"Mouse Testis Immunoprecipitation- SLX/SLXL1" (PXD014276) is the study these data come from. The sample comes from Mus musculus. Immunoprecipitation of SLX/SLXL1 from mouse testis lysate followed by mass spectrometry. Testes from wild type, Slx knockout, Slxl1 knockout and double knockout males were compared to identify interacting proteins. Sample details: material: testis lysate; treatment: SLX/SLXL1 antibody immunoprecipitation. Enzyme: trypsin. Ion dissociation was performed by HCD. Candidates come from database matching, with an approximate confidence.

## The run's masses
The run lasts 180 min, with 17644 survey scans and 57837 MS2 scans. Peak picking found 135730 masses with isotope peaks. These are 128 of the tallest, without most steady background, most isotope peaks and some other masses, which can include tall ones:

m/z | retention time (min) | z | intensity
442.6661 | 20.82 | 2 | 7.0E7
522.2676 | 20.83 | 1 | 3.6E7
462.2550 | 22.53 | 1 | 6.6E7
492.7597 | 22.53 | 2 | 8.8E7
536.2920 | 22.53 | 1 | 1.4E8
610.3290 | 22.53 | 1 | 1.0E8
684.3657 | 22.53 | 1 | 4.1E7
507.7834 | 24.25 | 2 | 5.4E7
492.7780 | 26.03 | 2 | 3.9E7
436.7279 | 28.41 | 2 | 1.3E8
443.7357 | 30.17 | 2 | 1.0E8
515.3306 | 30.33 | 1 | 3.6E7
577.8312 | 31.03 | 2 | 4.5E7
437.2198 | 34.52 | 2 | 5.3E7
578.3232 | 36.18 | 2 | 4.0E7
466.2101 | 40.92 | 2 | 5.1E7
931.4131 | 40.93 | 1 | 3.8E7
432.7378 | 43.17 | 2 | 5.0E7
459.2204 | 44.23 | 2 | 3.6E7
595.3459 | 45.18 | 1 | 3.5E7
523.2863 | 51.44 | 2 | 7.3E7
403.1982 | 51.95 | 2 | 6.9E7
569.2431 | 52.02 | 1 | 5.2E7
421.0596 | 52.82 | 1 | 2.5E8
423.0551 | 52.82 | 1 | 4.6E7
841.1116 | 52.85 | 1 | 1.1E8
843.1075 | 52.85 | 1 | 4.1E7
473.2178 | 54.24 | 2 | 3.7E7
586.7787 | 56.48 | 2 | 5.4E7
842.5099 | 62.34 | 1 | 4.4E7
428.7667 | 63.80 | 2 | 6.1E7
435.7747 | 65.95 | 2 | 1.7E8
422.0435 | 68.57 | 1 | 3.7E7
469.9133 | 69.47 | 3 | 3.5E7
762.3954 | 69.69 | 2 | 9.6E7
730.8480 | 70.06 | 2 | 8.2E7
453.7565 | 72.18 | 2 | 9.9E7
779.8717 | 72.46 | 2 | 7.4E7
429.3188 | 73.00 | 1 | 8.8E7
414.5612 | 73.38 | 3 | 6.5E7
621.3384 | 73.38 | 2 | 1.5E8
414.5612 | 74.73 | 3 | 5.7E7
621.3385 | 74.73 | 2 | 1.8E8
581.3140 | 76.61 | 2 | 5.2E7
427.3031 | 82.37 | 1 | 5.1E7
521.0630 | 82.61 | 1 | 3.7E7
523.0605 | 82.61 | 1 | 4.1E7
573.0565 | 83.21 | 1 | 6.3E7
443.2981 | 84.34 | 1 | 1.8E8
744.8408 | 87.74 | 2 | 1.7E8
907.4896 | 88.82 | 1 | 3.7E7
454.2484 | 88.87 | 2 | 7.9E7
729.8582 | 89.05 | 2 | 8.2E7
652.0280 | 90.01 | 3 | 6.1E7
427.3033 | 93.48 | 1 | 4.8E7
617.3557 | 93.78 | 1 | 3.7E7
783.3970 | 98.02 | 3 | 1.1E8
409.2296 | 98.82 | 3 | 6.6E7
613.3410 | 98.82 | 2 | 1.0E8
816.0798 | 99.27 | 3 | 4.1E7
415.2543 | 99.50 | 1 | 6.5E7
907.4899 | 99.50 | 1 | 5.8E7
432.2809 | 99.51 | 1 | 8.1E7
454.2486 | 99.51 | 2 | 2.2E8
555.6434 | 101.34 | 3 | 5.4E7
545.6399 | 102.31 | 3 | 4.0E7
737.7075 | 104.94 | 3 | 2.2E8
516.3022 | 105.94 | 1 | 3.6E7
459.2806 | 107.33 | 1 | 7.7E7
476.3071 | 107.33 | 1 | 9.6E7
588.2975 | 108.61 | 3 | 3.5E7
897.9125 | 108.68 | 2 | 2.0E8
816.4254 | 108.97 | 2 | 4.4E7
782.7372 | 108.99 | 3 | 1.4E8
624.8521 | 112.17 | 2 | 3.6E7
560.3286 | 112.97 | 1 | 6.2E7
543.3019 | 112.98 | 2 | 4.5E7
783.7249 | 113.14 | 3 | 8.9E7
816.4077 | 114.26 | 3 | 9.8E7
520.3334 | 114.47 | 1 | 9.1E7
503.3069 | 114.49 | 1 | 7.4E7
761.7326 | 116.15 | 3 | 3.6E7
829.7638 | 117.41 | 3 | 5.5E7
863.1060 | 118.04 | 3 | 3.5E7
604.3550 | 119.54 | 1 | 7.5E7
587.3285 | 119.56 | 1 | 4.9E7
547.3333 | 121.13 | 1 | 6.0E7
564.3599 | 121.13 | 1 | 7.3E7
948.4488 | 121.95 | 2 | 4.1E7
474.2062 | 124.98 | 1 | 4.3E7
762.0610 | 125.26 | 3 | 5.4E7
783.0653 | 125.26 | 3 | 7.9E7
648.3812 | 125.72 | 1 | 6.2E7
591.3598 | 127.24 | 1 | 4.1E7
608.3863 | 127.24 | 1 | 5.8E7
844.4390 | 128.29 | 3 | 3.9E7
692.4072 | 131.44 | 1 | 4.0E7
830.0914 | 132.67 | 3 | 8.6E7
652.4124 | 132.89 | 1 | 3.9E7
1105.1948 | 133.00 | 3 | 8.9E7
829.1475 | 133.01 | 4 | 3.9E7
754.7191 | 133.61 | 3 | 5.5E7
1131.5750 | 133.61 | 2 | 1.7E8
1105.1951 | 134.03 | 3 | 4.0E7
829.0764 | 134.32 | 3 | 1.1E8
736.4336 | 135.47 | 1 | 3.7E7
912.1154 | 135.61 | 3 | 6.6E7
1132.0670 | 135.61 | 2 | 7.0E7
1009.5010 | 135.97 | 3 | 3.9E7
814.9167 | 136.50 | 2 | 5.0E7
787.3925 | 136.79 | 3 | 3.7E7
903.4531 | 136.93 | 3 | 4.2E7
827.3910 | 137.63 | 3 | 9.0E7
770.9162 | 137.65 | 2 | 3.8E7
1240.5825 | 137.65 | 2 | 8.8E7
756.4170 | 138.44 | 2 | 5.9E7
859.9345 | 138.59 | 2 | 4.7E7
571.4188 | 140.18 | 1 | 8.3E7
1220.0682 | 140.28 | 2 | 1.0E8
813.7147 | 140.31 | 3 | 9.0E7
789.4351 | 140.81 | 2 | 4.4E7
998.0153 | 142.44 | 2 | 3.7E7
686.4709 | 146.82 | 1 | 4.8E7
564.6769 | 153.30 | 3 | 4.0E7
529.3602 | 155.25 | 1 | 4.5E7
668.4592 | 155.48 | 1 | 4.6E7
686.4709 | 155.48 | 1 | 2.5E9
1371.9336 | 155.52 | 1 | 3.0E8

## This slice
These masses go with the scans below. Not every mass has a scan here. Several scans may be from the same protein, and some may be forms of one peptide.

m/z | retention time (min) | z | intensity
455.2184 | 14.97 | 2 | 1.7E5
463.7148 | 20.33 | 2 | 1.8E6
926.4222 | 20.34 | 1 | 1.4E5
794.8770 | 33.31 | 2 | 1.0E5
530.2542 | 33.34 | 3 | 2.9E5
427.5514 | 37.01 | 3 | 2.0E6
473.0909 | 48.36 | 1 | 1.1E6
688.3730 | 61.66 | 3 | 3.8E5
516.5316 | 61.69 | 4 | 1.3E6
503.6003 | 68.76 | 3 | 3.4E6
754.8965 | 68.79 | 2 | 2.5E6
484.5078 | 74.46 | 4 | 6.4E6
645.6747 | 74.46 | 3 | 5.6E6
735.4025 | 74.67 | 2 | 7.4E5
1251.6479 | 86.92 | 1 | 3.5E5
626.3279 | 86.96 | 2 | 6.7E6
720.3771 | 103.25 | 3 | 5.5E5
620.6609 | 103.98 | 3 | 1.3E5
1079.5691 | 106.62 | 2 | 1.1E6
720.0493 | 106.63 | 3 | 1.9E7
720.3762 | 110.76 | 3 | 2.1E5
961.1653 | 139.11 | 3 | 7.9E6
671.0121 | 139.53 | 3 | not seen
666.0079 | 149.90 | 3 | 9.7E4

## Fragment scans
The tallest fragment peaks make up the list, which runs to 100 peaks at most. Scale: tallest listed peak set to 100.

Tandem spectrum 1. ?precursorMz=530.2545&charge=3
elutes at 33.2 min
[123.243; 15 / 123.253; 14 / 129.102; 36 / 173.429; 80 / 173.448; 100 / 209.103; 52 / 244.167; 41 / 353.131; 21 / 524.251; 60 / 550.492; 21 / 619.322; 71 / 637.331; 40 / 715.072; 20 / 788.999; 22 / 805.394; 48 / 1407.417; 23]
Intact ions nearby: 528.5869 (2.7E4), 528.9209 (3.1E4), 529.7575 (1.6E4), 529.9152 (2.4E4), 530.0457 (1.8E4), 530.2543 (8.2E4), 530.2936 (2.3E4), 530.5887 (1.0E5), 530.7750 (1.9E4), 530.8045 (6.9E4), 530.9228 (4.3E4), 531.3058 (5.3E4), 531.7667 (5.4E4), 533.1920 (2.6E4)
Putative peptide: AHSVEIM(ox)GESC(cam)KPK (prob. 90%)
What each peak is:
244.167  y(2)
619.322  y(5)
805.394  y(7)
209.103  b(2)
524.251  b(5)
637.331  b(6)
129.102  y(1)-H2O

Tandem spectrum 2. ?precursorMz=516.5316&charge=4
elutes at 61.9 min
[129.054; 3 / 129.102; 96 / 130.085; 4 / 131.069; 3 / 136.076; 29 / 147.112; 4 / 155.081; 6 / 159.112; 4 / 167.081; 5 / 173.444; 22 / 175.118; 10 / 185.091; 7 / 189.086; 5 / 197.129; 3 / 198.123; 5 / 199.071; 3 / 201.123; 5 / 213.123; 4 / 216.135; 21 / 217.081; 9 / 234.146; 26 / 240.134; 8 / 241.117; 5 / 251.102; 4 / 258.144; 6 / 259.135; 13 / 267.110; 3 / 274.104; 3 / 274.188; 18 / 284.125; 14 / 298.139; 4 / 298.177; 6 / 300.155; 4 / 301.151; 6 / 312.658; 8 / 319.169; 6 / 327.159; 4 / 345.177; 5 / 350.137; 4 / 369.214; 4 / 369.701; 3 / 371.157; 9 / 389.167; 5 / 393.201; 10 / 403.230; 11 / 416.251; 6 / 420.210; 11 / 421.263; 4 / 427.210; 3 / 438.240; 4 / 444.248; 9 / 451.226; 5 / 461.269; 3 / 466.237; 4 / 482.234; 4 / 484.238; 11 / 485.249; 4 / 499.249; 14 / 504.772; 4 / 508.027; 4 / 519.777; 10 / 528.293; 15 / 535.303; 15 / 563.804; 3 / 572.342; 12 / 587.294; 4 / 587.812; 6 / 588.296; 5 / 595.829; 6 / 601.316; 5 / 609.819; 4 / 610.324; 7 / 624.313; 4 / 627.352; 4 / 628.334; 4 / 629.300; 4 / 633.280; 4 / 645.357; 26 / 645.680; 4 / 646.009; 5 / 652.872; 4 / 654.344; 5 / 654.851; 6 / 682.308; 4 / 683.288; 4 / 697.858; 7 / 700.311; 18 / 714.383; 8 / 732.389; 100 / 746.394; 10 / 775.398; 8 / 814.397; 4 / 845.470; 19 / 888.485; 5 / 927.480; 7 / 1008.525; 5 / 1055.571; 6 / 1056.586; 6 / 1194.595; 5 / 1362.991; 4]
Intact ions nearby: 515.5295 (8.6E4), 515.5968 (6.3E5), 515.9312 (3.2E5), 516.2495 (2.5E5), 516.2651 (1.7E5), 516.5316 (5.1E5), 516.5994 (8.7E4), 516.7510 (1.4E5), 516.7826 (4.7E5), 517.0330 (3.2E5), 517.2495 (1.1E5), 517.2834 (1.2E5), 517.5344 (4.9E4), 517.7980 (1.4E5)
Putative peptide: KESVKPSLADYLSKPGESK (prob. 99%)
What each peak is:
147.112  y(1)
234.146  y(2)
420.210  y(4)
259.135  y(5)++
645.357  y(6)
732.389  y(7)
845.470  y(8)
1008.525  y(9)
504.772  y(9)++
1194.595  y(11)
654.344  y(12)++
697.858  y(13)++
746.394  y(14)++
645.680  y(18)+++
258.144  b(2)
345.177  b(3)
444.248  b(4)
572.342  b(5)
1055.571  b(10)
528.293  b(10)++
609.819  b(11)++
129.102  y(1)-H2O
130.085  y(1)-NH3
216.135  y(2)-H2O
499.249  y(5)-H2O
627.352  y(6)-H2O
628.334  y(6)-NH3
714.383  y(7)-H2O
240.134  b(2)-H2O
241.117  b(2)-NH3
519.777  b(10)-NH3++
601.316  b(11)-NH3++
416.251  a(4)
155.081  int. PG
167.081  int. PS-H2O
185.091  int. PS
189.086  int. ES-CO
199.071  int. ES-H2O
201.123  int. SL
217.081  int. ES
274.104  int. GES
284.125  int. PGE
298.177  int. PSL
300.155  int. LAD
350.137  int. ADY
369.214  int. PSLA
371.157  int. PGES
484.238  int. PSLAD
136.076  immonium Y
646.009  y(18)+++ isotope
654.851  y(12)++ isotope

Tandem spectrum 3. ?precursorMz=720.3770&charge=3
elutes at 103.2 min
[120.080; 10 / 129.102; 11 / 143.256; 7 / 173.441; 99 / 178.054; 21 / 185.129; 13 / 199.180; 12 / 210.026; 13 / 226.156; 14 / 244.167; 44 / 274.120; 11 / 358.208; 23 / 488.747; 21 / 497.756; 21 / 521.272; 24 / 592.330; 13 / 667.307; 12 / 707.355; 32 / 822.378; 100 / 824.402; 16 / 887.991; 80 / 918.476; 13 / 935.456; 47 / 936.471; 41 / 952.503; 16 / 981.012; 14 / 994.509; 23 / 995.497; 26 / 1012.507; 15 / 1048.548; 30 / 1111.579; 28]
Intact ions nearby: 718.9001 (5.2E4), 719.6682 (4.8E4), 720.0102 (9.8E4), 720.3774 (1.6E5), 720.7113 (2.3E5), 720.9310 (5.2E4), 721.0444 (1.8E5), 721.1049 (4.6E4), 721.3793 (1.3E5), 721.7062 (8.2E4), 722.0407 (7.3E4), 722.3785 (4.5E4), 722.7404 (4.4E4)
Putative peptide: IANKPNADTSVLLN(deam)WYNPK (prob. 99%)
What each peak is:
244.167  y(2)
358.208  y(3)
521.272  y(4)
707.355  y(5)
822.378  y(6)
935.456  y(7)
1048.548  y(8)
185.129  b(2)
1012.507  b(10)
1111.579  b(11)
129.102  y(1)-H2O
226.156  y(2)-H2O
497.756  b(10)-H2O++

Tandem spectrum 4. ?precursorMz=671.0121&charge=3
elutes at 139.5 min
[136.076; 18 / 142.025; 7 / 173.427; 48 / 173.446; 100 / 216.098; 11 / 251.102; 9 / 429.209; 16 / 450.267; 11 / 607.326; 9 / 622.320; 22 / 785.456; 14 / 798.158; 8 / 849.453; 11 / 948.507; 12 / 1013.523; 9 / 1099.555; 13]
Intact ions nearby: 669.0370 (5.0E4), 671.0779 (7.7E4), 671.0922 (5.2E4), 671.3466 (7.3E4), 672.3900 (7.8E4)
Putative peptide: NTNVLEQLSYNIM(ox)QLSK (prob. 90%)
What each peak is:
622.320  y(5)
849.453  y(7)
1099.555  y(9)
216.098  b(2)
429.209  b(4)
785.456  y(7)-CH4SO
136.076  immonium Y

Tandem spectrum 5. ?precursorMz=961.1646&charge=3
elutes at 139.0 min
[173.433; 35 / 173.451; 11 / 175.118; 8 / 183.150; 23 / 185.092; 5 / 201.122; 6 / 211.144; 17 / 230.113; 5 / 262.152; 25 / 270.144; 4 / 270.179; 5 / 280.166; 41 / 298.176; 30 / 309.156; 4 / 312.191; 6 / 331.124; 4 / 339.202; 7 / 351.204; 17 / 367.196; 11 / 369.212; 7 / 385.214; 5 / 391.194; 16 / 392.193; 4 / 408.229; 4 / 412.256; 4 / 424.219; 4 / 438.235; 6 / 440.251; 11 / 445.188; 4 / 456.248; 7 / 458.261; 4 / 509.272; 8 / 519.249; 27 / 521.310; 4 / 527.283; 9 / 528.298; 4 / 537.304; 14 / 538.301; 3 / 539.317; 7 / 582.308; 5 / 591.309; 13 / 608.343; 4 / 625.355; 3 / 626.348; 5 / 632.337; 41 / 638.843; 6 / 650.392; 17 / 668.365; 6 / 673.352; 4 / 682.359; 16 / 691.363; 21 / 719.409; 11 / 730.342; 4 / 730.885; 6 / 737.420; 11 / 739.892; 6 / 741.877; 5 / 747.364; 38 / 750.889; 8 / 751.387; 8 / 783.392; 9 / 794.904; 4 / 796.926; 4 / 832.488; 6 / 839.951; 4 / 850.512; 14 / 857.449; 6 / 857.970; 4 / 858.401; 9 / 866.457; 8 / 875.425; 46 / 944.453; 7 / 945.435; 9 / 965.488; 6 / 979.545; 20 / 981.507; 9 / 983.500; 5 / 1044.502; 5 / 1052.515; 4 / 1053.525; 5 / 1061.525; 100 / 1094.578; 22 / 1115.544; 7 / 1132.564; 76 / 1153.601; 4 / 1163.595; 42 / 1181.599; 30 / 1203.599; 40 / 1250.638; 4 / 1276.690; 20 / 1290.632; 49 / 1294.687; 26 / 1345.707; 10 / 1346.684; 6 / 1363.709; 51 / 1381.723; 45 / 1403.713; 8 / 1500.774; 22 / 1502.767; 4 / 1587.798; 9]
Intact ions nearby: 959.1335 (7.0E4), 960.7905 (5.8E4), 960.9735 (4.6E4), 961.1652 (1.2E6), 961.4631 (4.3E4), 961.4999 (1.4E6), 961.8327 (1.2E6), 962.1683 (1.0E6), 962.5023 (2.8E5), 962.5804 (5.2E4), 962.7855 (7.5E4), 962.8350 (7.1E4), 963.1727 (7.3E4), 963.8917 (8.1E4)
Putative peptide: LPTPQLSLEDSISPLSAAVSQDIQESR (prob. 95%)
What each peak is:
175.118  y(1)
262.152  y(2)
391.194  y(3)
519.249  y(4)
632.337  y(5)
747.364  y(6)
875.425  y(7)
1061.525  y(9)
1132.564  y(10)
1203.599  y(11)
1290.632  y(12)
1403.713  y(13)
1500.774  y(14)
750.889  y(14)++
1587.798  y(15)
211.144  b(2)
312.191  b(3)
537.304  b(5)
650.392  b(6)
737.420  b(7)
850.512  b(8)
979.545  b(9)
1094.578  b(10)
1181.599  b(11)
1294.687  b(12)
1381.723  b(13)
730.342  y(6)-NH3
858.401  y(7)-NH3
944.453  y(8)-H2O
945.435  y(8)-NH3
1044.502  y(9)-NH3
1115.544  y(10)-NH3
741.877  y(14)-H2O++
719.409  b(7)-H2O
832.488  b(8)-H2O
1163.595  b(11)-H2O
1276.690  b(12)-H2O
1363.709  b(13)-H2O
183.150  a(2)
185.092  int. SP
201.122  int. LS
230.113  int. SAA
280.166  int. ISP-H2O
298.176  int. ISP
331.124  int. SQD
339.202  int. PQL
369.212  int. PLSA
424.219  int. PTPQ
440.251  int. TPQL
539.317  int. PQLSL
668.365  int. PQLSLE
751.387  y(14)++ isotope

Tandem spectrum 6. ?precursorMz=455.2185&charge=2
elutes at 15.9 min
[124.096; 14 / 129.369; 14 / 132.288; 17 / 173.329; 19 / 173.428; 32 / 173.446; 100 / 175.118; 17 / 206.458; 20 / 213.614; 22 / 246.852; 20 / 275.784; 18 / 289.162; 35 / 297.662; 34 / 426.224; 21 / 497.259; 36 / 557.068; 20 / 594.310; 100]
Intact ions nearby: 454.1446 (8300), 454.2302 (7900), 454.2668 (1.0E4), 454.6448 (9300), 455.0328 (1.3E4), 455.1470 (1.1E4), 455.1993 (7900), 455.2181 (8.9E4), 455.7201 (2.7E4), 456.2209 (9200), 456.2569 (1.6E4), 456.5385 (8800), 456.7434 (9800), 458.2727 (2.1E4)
Putative peptide: GGNSPAHGGR (prob. 99%)
What each peak is:
175.118  y(1)
289.162  y(3)
426.224  y(4)
497.259  y(5)
594.310  y(6)
297.662  y(6)++

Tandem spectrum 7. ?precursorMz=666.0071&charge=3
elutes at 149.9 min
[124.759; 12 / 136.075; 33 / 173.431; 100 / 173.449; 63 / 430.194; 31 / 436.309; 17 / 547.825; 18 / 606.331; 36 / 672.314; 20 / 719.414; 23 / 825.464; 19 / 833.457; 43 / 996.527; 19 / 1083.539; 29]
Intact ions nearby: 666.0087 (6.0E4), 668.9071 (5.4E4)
Putative peptide: N(deam)TNVLEQLSYNIMQLSK (prob. 45%) / NTN(deam)VLEQLSYNIMQLSK (prob. 45%)
What each peak is (first sequence):
606.331  y(5)
719.414  y(6)
833.457  y(7)
996.527  y(8)
430.194  b(4)
136.075  immonium Y

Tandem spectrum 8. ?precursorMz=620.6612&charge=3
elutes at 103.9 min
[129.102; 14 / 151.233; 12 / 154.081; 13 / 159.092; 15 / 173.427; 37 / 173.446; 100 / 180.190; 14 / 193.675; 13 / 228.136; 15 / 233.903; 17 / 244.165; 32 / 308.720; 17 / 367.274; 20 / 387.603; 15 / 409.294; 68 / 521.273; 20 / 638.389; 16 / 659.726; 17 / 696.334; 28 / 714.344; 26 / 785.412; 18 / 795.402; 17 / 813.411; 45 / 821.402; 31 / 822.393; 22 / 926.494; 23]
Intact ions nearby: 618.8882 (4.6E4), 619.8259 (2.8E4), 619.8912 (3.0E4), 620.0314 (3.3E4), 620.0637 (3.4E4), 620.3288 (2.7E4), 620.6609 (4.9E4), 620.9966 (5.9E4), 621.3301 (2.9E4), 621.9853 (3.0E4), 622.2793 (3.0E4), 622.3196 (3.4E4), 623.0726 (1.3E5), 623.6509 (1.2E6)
Putative peptide: KPNADTSVLLNWYNPK (prob. 90%)
What each peak is:
244.165  y(2)
521.273  y(4)
821.402  y(6)
714.344  b(7)
813.411  b(8)
926.494  b(9)
129.102  y(1)-H2O
696.334  b(7)-H2O
795.402  b(8)-H2O
785.412  a(8)
159.092  immonium W

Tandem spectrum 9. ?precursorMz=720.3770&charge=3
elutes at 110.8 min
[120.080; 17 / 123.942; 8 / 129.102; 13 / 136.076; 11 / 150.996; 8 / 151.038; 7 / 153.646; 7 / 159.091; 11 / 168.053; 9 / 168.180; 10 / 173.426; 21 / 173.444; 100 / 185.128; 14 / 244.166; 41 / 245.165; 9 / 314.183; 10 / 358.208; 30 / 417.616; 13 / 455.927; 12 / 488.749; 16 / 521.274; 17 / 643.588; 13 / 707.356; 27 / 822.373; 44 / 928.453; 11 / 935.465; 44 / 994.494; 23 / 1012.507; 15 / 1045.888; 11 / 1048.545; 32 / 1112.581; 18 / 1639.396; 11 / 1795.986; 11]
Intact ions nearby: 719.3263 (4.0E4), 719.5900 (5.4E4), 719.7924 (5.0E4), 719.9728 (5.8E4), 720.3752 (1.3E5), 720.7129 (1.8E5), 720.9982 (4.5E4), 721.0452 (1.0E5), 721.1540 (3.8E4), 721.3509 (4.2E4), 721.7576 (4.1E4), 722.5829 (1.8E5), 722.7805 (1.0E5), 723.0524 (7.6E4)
The same precursor as scan 3, but 8 min later. Recurring here: that scan's b(10), y(2), y(3), y(4), y(5), y(6), y(7) and y(8).
Putative peptide: IANKPNADTSVLLN(deam)WYNPK (prob. 99%)
What each peak is:
244.166  y(2)
358.208  y(3)
521.274  y(4)
707.356  y(5)
822.373  y(6)
935.465  y(7)
1048.545  y(8)
185.128  b(2)
1012.507  b(10)
129.102  y(1)-H2O
994.494  b(10)-H2O
314.183  int. ANK
136.076  immonium Y
159.091  immonium W

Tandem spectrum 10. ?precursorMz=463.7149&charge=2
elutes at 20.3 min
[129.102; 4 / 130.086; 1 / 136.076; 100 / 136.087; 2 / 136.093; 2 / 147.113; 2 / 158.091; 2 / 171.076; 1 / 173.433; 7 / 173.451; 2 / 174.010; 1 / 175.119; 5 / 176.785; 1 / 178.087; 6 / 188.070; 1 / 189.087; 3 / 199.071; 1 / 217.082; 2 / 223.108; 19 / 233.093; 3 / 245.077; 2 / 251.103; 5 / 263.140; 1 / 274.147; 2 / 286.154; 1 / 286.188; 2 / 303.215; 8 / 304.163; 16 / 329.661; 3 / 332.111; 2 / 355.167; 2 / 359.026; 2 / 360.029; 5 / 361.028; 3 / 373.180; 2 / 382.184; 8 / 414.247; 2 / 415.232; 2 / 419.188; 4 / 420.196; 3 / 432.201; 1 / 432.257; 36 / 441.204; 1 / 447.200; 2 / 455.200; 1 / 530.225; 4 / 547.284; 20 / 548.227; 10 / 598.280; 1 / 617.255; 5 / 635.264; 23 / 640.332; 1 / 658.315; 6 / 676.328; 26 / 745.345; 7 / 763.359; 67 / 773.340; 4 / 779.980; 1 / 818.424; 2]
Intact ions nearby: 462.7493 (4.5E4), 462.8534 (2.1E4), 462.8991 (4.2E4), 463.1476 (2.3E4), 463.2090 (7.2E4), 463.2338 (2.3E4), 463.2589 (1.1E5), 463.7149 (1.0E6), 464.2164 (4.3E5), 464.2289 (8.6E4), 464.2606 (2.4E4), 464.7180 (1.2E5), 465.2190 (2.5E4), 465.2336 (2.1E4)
Putative peptide: YSEDERK (prob. 99%)
What each peak is:
147.113  y(1)
303.215  y(2)
432.257  y(3)
547.284  y(4)
274.147  y(4)++
676.328  y(5)
763.359  y(6)
382.184  y(6)++
251.103  b(2)
129.102  y(1)-H2O
130.086  y(1)-NH3
286.188  y(2)-NH3
414.247  y(3)-H2O
415.232  y(3)-NH3
658.315  y(5)-H2O
329.661  y(5)-H2O++
745.345  y(6)-H2O
373.180  y(6)-H2O++
233.093  b(2)-H2O
223.108  a(2)
455.200  precursor-NH3++
189.087  int. SE-CO
199.071  int. SE-H2O
217.082  int. SE
245.077  int. ED
286.154  int. ER
332.111  int. SED
530.225  int. EDER
136.076  immonium Y

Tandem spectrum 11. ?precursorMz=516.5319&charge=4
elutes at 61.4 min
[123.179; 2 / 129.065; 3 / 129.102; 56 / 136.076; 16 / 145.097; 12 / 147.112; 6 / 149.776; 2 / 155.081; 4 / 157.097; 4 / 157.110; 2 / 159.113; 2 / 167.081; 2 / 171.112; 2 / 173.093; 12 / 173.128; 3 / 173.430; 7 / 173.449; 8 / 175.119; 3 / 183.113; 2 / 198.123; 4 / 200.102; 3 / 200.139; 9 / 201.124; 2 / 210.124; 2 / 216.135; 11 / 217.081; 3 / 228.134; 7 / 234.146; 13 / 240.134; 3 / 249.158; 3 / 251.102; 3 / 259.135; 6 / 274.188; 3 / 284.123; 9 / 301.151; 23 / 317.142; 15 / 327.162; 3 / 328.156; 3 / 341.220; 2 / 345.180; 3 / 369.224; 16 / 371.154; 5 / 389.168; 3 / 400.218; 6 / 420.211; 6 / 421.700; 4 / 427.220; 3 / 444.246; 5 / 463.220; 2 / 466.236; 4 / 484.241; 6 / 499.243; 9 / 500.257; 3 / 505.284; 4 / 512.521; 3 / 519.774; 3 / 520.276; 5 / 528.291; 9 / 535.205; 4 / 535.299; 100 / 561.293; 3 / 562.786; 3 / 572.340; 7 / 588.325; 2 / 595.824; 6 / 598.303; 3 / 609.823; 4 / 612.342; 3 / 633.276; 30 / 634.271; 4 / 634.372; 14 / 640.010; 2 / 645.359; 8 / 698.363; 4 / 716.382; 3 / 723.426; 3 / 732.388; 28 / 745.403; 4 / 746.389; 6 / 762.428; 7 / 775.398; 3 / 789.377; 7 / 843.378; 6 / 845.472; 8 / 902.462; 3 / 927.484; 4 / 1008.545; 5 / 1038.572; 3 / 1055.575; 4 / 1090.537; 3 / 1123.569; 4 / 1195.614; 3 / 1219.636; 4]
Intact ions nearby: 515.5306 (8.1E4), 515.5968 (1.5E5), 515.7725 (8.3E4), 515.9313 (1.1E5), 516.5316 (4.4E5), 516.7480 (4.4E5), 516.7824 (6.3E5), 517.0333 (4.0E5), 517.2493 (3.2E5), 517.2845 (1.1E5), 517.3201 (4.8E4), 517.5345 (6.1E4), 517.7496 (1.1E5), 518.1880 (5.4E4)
The same precursor as scan 2. The peaks in common include scan 2's y(2), y(4), y(5)++, y(6), y(7), y(8), y(9) and y(14)++.
Putative peptide: KESVKPSLADYLSKPGESK (prob. 99%)
What each peak is:
147.112  y(1)
234.146  y(2)
420.211  y(4)
259.135  y(5)++
645.359  y(6)
732.388  y(7)
845.472  y(8)
1008.545  y(9)
1123.569  y(10)
746.389  y(14)++
345.180  b(3)
173.093  b(3)++
444.246  b(4)
572.340  b(5)
1055.575  b(10)
528.291  b(10)++
609.823  b(11)++
129.102  y(1)-H2O
216.135  y(2)-H2O
240.134  b(2)-H2O
427.220  b(4)-NH3
519.774  b(10)-NH3++
284.123  int. PGE
371.154  int. PGES
463.220  int. LADY
484.241  int. PSLAD
136.076  immonium Y

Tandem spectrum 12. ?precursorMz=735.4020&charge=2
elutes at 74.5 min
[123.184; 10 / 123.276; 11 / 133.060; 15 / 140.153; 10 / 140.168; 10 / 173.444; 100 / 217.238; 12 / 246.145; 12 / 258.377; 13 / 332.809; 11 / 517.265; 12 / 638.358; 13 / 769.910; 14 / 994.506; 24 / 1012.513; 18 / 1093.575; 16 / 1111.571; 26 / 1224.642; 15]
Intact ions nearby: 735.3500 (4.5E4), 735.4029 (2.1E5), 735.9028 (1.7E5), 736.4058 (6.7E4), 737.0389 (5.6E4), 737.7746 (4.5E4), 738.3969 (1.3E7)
Compared with scan 3, this peptide measures about 689.32 Da lighter. The peaks in common include scan 3's b(10) and b(11). Moved by the same mass: that scan's y(6) to 133.060 (y(1) here).
Putative peptide: IANKPNADTSVLLN (prob. 90%)
What each peak is:
133.060  y(1)
246.145  y(2)
638.358  b(6)
1012.513  b(10)
1111.571  b(11)
1224.642  b(12)
994.506  b(10)-H2O
1093.575  b(11)-H2O

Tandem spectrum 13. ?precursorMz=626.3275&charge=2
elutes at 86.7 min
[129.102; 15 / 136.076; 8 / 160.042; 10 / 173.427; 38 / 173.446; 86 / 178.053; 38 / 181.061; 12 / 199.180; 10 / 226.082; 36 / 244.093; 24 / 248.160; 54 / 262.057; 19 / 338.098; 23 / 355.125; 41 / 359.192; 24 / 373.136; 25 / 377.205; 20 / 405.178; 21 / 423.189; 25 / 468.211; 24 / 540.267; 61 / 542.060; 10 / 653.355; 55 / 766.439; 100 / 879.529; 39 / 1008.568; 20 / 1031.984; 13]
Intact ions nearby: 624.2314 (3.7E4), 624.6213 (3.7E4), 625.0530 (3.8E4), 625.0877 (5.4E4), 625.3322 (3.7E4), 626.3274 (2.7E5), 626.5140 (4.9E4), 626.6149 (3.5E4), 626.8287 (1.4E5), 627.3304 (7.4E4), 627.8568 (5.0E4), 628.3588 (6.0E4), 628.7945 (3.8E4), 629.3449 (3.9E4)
Putative peptide: ENEIILYETK (prob. 99%)
What each peak is:
248.160  y(2)
377.205  y(3)
540.267  y(4)
653.355  y(5)
766.439  y(6)
879.529  y(7)
1008.568  y(8)
244.093  b(2)
373.136  b(3)
129.102  y(1)-H2O
359.192  y(3)-H2O
226.082  b(2)-H2O
355.125  b(3)-H2O
468.211  b(4)-H2O
136.076  immonium Y

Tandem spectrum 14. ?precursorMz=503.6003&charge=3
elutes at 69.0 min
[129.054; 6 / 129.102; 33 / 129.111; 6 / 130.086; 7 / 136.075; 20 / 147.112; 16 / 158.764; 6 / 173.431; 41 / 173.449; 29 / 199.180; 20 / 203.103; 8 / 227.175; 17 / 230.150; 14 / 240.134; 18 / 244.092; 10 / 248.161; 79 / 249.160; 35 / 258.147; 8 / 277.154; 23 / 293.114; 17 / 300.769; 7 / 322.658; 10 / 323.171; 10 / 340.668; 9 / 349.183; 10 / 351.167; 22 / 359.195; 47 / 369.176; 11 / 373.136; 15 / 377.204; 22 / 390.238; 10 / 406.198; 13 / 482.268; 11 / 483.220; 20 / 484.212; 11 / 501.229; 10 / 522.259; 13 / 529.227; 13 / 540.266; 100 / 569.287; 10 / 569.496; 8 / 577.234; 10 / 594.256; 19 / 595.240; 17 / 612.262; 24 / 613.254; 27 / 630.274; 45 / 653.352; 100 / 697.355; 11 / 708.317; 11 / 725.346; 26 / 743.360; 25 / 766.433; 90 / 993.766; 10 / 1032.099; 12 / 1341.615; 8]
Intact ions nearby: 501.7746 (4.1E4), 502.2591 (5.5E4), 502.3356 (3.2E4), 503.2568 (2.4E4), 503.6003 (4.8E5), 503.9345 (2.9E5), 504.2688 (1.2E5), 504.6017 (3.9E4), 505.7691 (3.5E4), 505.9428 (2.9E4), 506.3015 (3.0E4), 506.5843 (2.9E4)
Compared with scan 13, this peptide measures about 257.14 Da heavier. Recurring here: scan 13's y(2), y(3), y(4), y(5) and y(6). Moved by the same mass: scan 13's b(2) to 501.229 (b(4) here), b(3) to 630.274 (b(5) here).
Putative peptide: EKENEIILYETK (prob. 99%)
What each peak is:
147.112  y(1)
248.161  y(2)
377.204  y(3)
540.266  y(4)
653.352  y(5)
766.433  y(6)
258.147  b(2)
501.229  b(4)
630.274  b(5)
743.360  b(6)
129.102  y(1)-H2O
130.086  y(1)-NH3
522.259  y(4)-H2O
240.134  b(2)-H2O
369.176  b(3)-H2O
483.220  b(4)-H2O
484.212  b(4)-NH3
612.262  b(5)-H2O
613.254  b(5)-NH3
725.346  b(6)-H2O
230.150  a(2)
359.195  a(3)
199.180  int. II-CO
227.175  int. II
244.092  int. EN
249.160  int. LY-CO
277.154  int. LY
293.114  int. YE
373.136  int. ENE
390.238  int. ILY
406.198  int. LYE
136.075  immonium Y

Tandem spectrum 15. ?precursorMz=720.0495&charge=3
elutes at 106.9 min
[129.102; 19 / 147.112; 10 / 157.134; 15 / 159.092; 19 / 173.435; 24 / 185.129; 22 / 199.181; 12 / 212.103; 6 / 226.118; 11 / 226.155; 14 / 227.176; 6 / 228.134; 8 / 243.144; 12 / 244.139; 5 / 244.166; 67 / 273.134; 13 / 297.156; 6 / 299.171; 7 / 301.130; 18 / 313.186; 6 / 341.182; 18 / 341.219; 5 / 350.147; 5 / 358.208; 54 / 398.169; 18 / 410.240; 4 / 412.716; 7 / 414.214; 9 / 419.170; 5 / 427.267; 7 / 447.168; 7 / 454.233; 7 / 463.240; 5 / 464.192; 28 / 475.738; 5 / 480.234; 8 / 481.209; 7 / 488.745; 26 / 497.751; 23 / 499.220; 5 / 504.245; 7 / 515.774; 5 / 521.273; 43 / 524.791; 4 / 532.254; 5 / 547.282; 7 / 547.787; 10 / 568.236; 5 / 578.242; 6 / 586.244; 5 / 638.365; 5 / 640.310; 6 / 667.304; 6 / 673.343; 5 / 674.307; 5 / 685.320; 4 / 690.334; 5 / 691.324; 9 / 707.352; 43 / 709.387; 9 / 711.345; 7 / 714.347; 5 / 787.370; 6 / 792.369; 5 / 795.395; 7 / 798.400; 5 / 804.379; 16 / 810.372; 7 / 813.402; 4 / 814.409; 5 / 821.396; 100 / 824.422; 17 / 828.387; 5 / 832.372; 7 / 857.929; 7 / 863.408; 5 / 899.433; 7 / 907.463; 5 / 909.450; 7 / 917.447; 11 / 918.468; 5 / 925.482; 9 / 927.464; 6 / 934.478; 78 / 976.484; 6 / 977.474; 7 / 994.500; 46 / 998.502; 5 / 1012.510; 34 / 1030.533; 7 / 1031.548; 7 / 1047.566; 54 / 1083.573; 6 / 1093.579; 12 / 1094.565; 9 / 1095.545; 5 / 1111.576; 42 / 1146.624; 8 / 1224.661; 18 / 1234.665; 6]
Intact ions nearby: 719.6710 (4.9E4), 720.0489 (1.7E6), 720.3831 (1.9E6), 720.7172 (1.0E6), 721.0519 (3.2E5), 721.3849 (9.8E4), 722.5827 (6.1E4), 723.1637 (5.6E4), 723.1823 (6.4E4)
Against scan 3, the neutral mass is about 0.98 Da lighter. The peaks in common include scan 3's b(2), b(10), b(11), y(2), y(3), y(4) and y(5). Moved by the same mass: scan 3's y(6) to 821.396, y(7) to 934.478, y(8) to 1047.566.
Putative peptide: IANKPNADTSVLLNWYNPK (prob. 99%)
What each peak is:
147.112  y(1)
244.166  y(2)
358.208  y(3)
521.273  y(4)
707.352  y(5)
821.396  y(6)
934.478  y(7)
1047.566  y(8)
1146.624  y(9)
185.129  b(2)
299.171  b(3)
427.267  b(4)
638.365  b(6)
824.422  b(8)
412.716  b(8)++
925.482  b(9)
463.240  b(9)++
1012.510  b(10)
1111.576  b(11)
1224.661  b(12)
129.102  y(1)-H2O
226.155  y(2)-H2O
341.182  y(3)-NH3
504.245  y(4)-NH3
917.447  y(7)-NH3
1030.533  y(8)-NH3
515.774  y(8)-NH3++
857.929  y(15)-NH3++
410.240  b(4)-NH3
907.463  b(9)-H2O
454.233  b(9)-H2O++
994.500  b(10)-H2O
497.751  b(10)-H2O++
547.282  b(11)-H2O++
157.134  a(2)
1083.573  a(11)
199.181  int. LL-CO
212.103  int. PN
227.176  int. LL
228.134  int. LN
243.144  int. NK
273.134  int. NW-CO
301.130  int. NW
341.219  int. LLN
398.169  int. PNAD
414.214  int. LNW
464.192  int. NWY
586.244  int. PNADTS
159.092  immonium W

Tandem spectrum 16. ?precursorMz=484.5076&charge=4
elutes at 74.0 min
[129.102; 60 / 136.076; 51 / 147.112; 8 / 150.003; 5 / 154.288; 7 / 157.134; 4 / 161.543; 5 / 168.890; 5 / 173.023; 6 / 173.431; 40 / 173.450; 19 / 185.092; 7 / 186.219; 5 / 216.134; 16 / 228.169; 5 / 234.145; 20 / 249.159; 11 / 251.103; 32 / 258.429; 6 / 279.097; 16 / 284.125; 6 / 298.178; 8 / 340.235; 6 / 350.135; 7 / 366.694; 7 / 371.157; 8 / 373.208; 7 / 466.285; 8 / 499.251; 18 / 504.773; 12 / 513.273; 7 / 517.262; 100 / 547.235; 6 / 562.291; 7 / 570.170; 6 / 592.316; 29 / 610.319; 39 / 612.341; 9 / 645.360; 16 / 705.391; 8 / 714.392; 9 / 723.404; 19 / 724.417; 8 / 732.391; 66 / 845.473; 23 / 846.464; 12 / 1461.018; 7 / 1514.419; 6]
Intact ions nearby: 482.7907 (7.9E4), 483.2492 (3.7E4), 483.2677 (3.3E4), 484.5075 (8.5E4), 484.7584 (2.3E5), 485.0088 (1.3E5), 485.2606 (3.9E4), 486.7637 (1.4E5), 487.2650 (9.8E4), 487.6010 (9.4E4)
Compared with scan 2, the neutral mass is about 128.10 Da lighter. Recurring here: that scan's y(1), y(2), y(6), y(7), y(8) and y(9)++.
Putative peptide: ESVKPSLADYLSKPGESK (prob. 90%)
What each peak is:
147.112  y(1)
234.145  y(2)
517.262  y(5)
645.360  y(6)
732.391  y(7)
366.694  y(7)++
845.473  y(8)
504.773  y(9)++
562.291  y(10)++
129.102  y(1)-H2O
216.134  y(2)-H2O
499.251  y(5)-H2O
714.392  y(7)-H2O
610.319  b(6)-H2O
723.404  b(7)-H2O
185.092  int. PS
228.169  int. VK
251.103  int. DY-CO
279.097  int. DY
284.125  int. PGE
298.178  int. PSL
350.135  int. ADY
371.157  int. PGES
136.076  immonium Y

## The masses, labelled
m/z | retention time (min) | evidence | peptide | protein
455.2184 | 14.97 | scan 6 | GGNSPAHGGR | a variant or close relative of Tdrd6
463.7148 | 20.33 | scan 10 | YSEDERK | a variant or close relative of Tdrd6
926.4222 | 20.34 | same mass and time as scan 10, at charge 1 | YSEDERK | a variant or close relative of Tdrd6
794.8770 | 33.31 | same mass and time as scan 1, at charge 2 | AHSVEIM(ox)GESC(cam)KPK | a variant or close relative of Tdrd6
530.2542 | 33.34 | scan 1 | AHSVEIM(ox)GESC(cam)KPK | a variant or close relative of Tdrd6
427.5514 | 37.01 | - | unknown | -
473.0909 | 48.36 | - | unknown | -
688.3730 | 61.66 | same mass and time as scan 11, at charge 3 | KESVKPSLADYLSKPGESK | a variant or close relative of Tdrd6
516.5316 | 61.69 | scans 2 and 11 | KESVKPSLADYLSKPGESK | a variant or close relative of Tdrd6
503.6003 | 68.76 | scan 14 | EKENEIILYETK | a variant or close relative of Tdrd6
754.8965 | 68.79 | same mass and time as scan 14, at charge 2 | EKENEIILYETK | a variant or close relative of Tdrd6
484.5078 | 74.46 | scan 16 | ESVKPSLADYLSKPGESK | a variant or close relative of Tdrd6
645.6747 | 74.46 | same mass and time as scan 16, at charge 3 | ESVKPSLADYLSKPGESK | a variant or close relative of Tdrd6
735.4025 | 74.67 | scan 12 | IANKPNADTSVLLN | a variant or close relative of Tdrd6
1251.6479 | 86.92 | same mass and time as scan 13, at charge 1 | ENEIILYETK | a variant or close relative of Tdrd6
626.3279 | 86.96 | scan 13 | ENEIILYETK | a variant or close relative of Tdrd6
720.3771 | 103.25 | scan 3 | IANKPNADTSVLLN(deam)WYNPK | a variant or close relative of Tdrd6
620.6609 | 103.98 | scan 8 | KPNADTSVLLNWYNPK | a variant or close relative of Tdrd6
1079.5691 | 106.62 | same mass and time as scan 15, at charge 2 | IANKPNADTSVLLNWYNPK | a variant or close relative of Tdrd6
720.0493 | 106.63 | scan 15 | IANKPNADTSVLLNWYNPK | a variant or close relative of Tdrd6
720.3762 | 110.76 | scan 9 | IANKPNADTSVLLN(deam)WYNPK | a variant or close relative of Tdrd6
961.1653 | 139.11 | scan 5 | LPTPQLSLEDSISPLSAAVSQDIQESR | a variant or close relative of Tdrd6
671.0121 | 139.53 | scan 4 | NTNVLEQLSYNIM(ox)QLSK | a variant or close relative of Tdrd6
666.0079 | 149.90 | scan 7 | N(deam)TNVLEQLSYNIMQLSK (uncertain) | a variant or close relative of Tdrd6

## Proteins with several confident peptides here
- Scans 1, 2, 3, 4, 5, 6, 7, 8, 9, 10, 11, 12, 13, 14, 15 and 16: 12 peptides of Tudor domain-containing protein 6 (Tdrd6, P61407) or of its close relatives.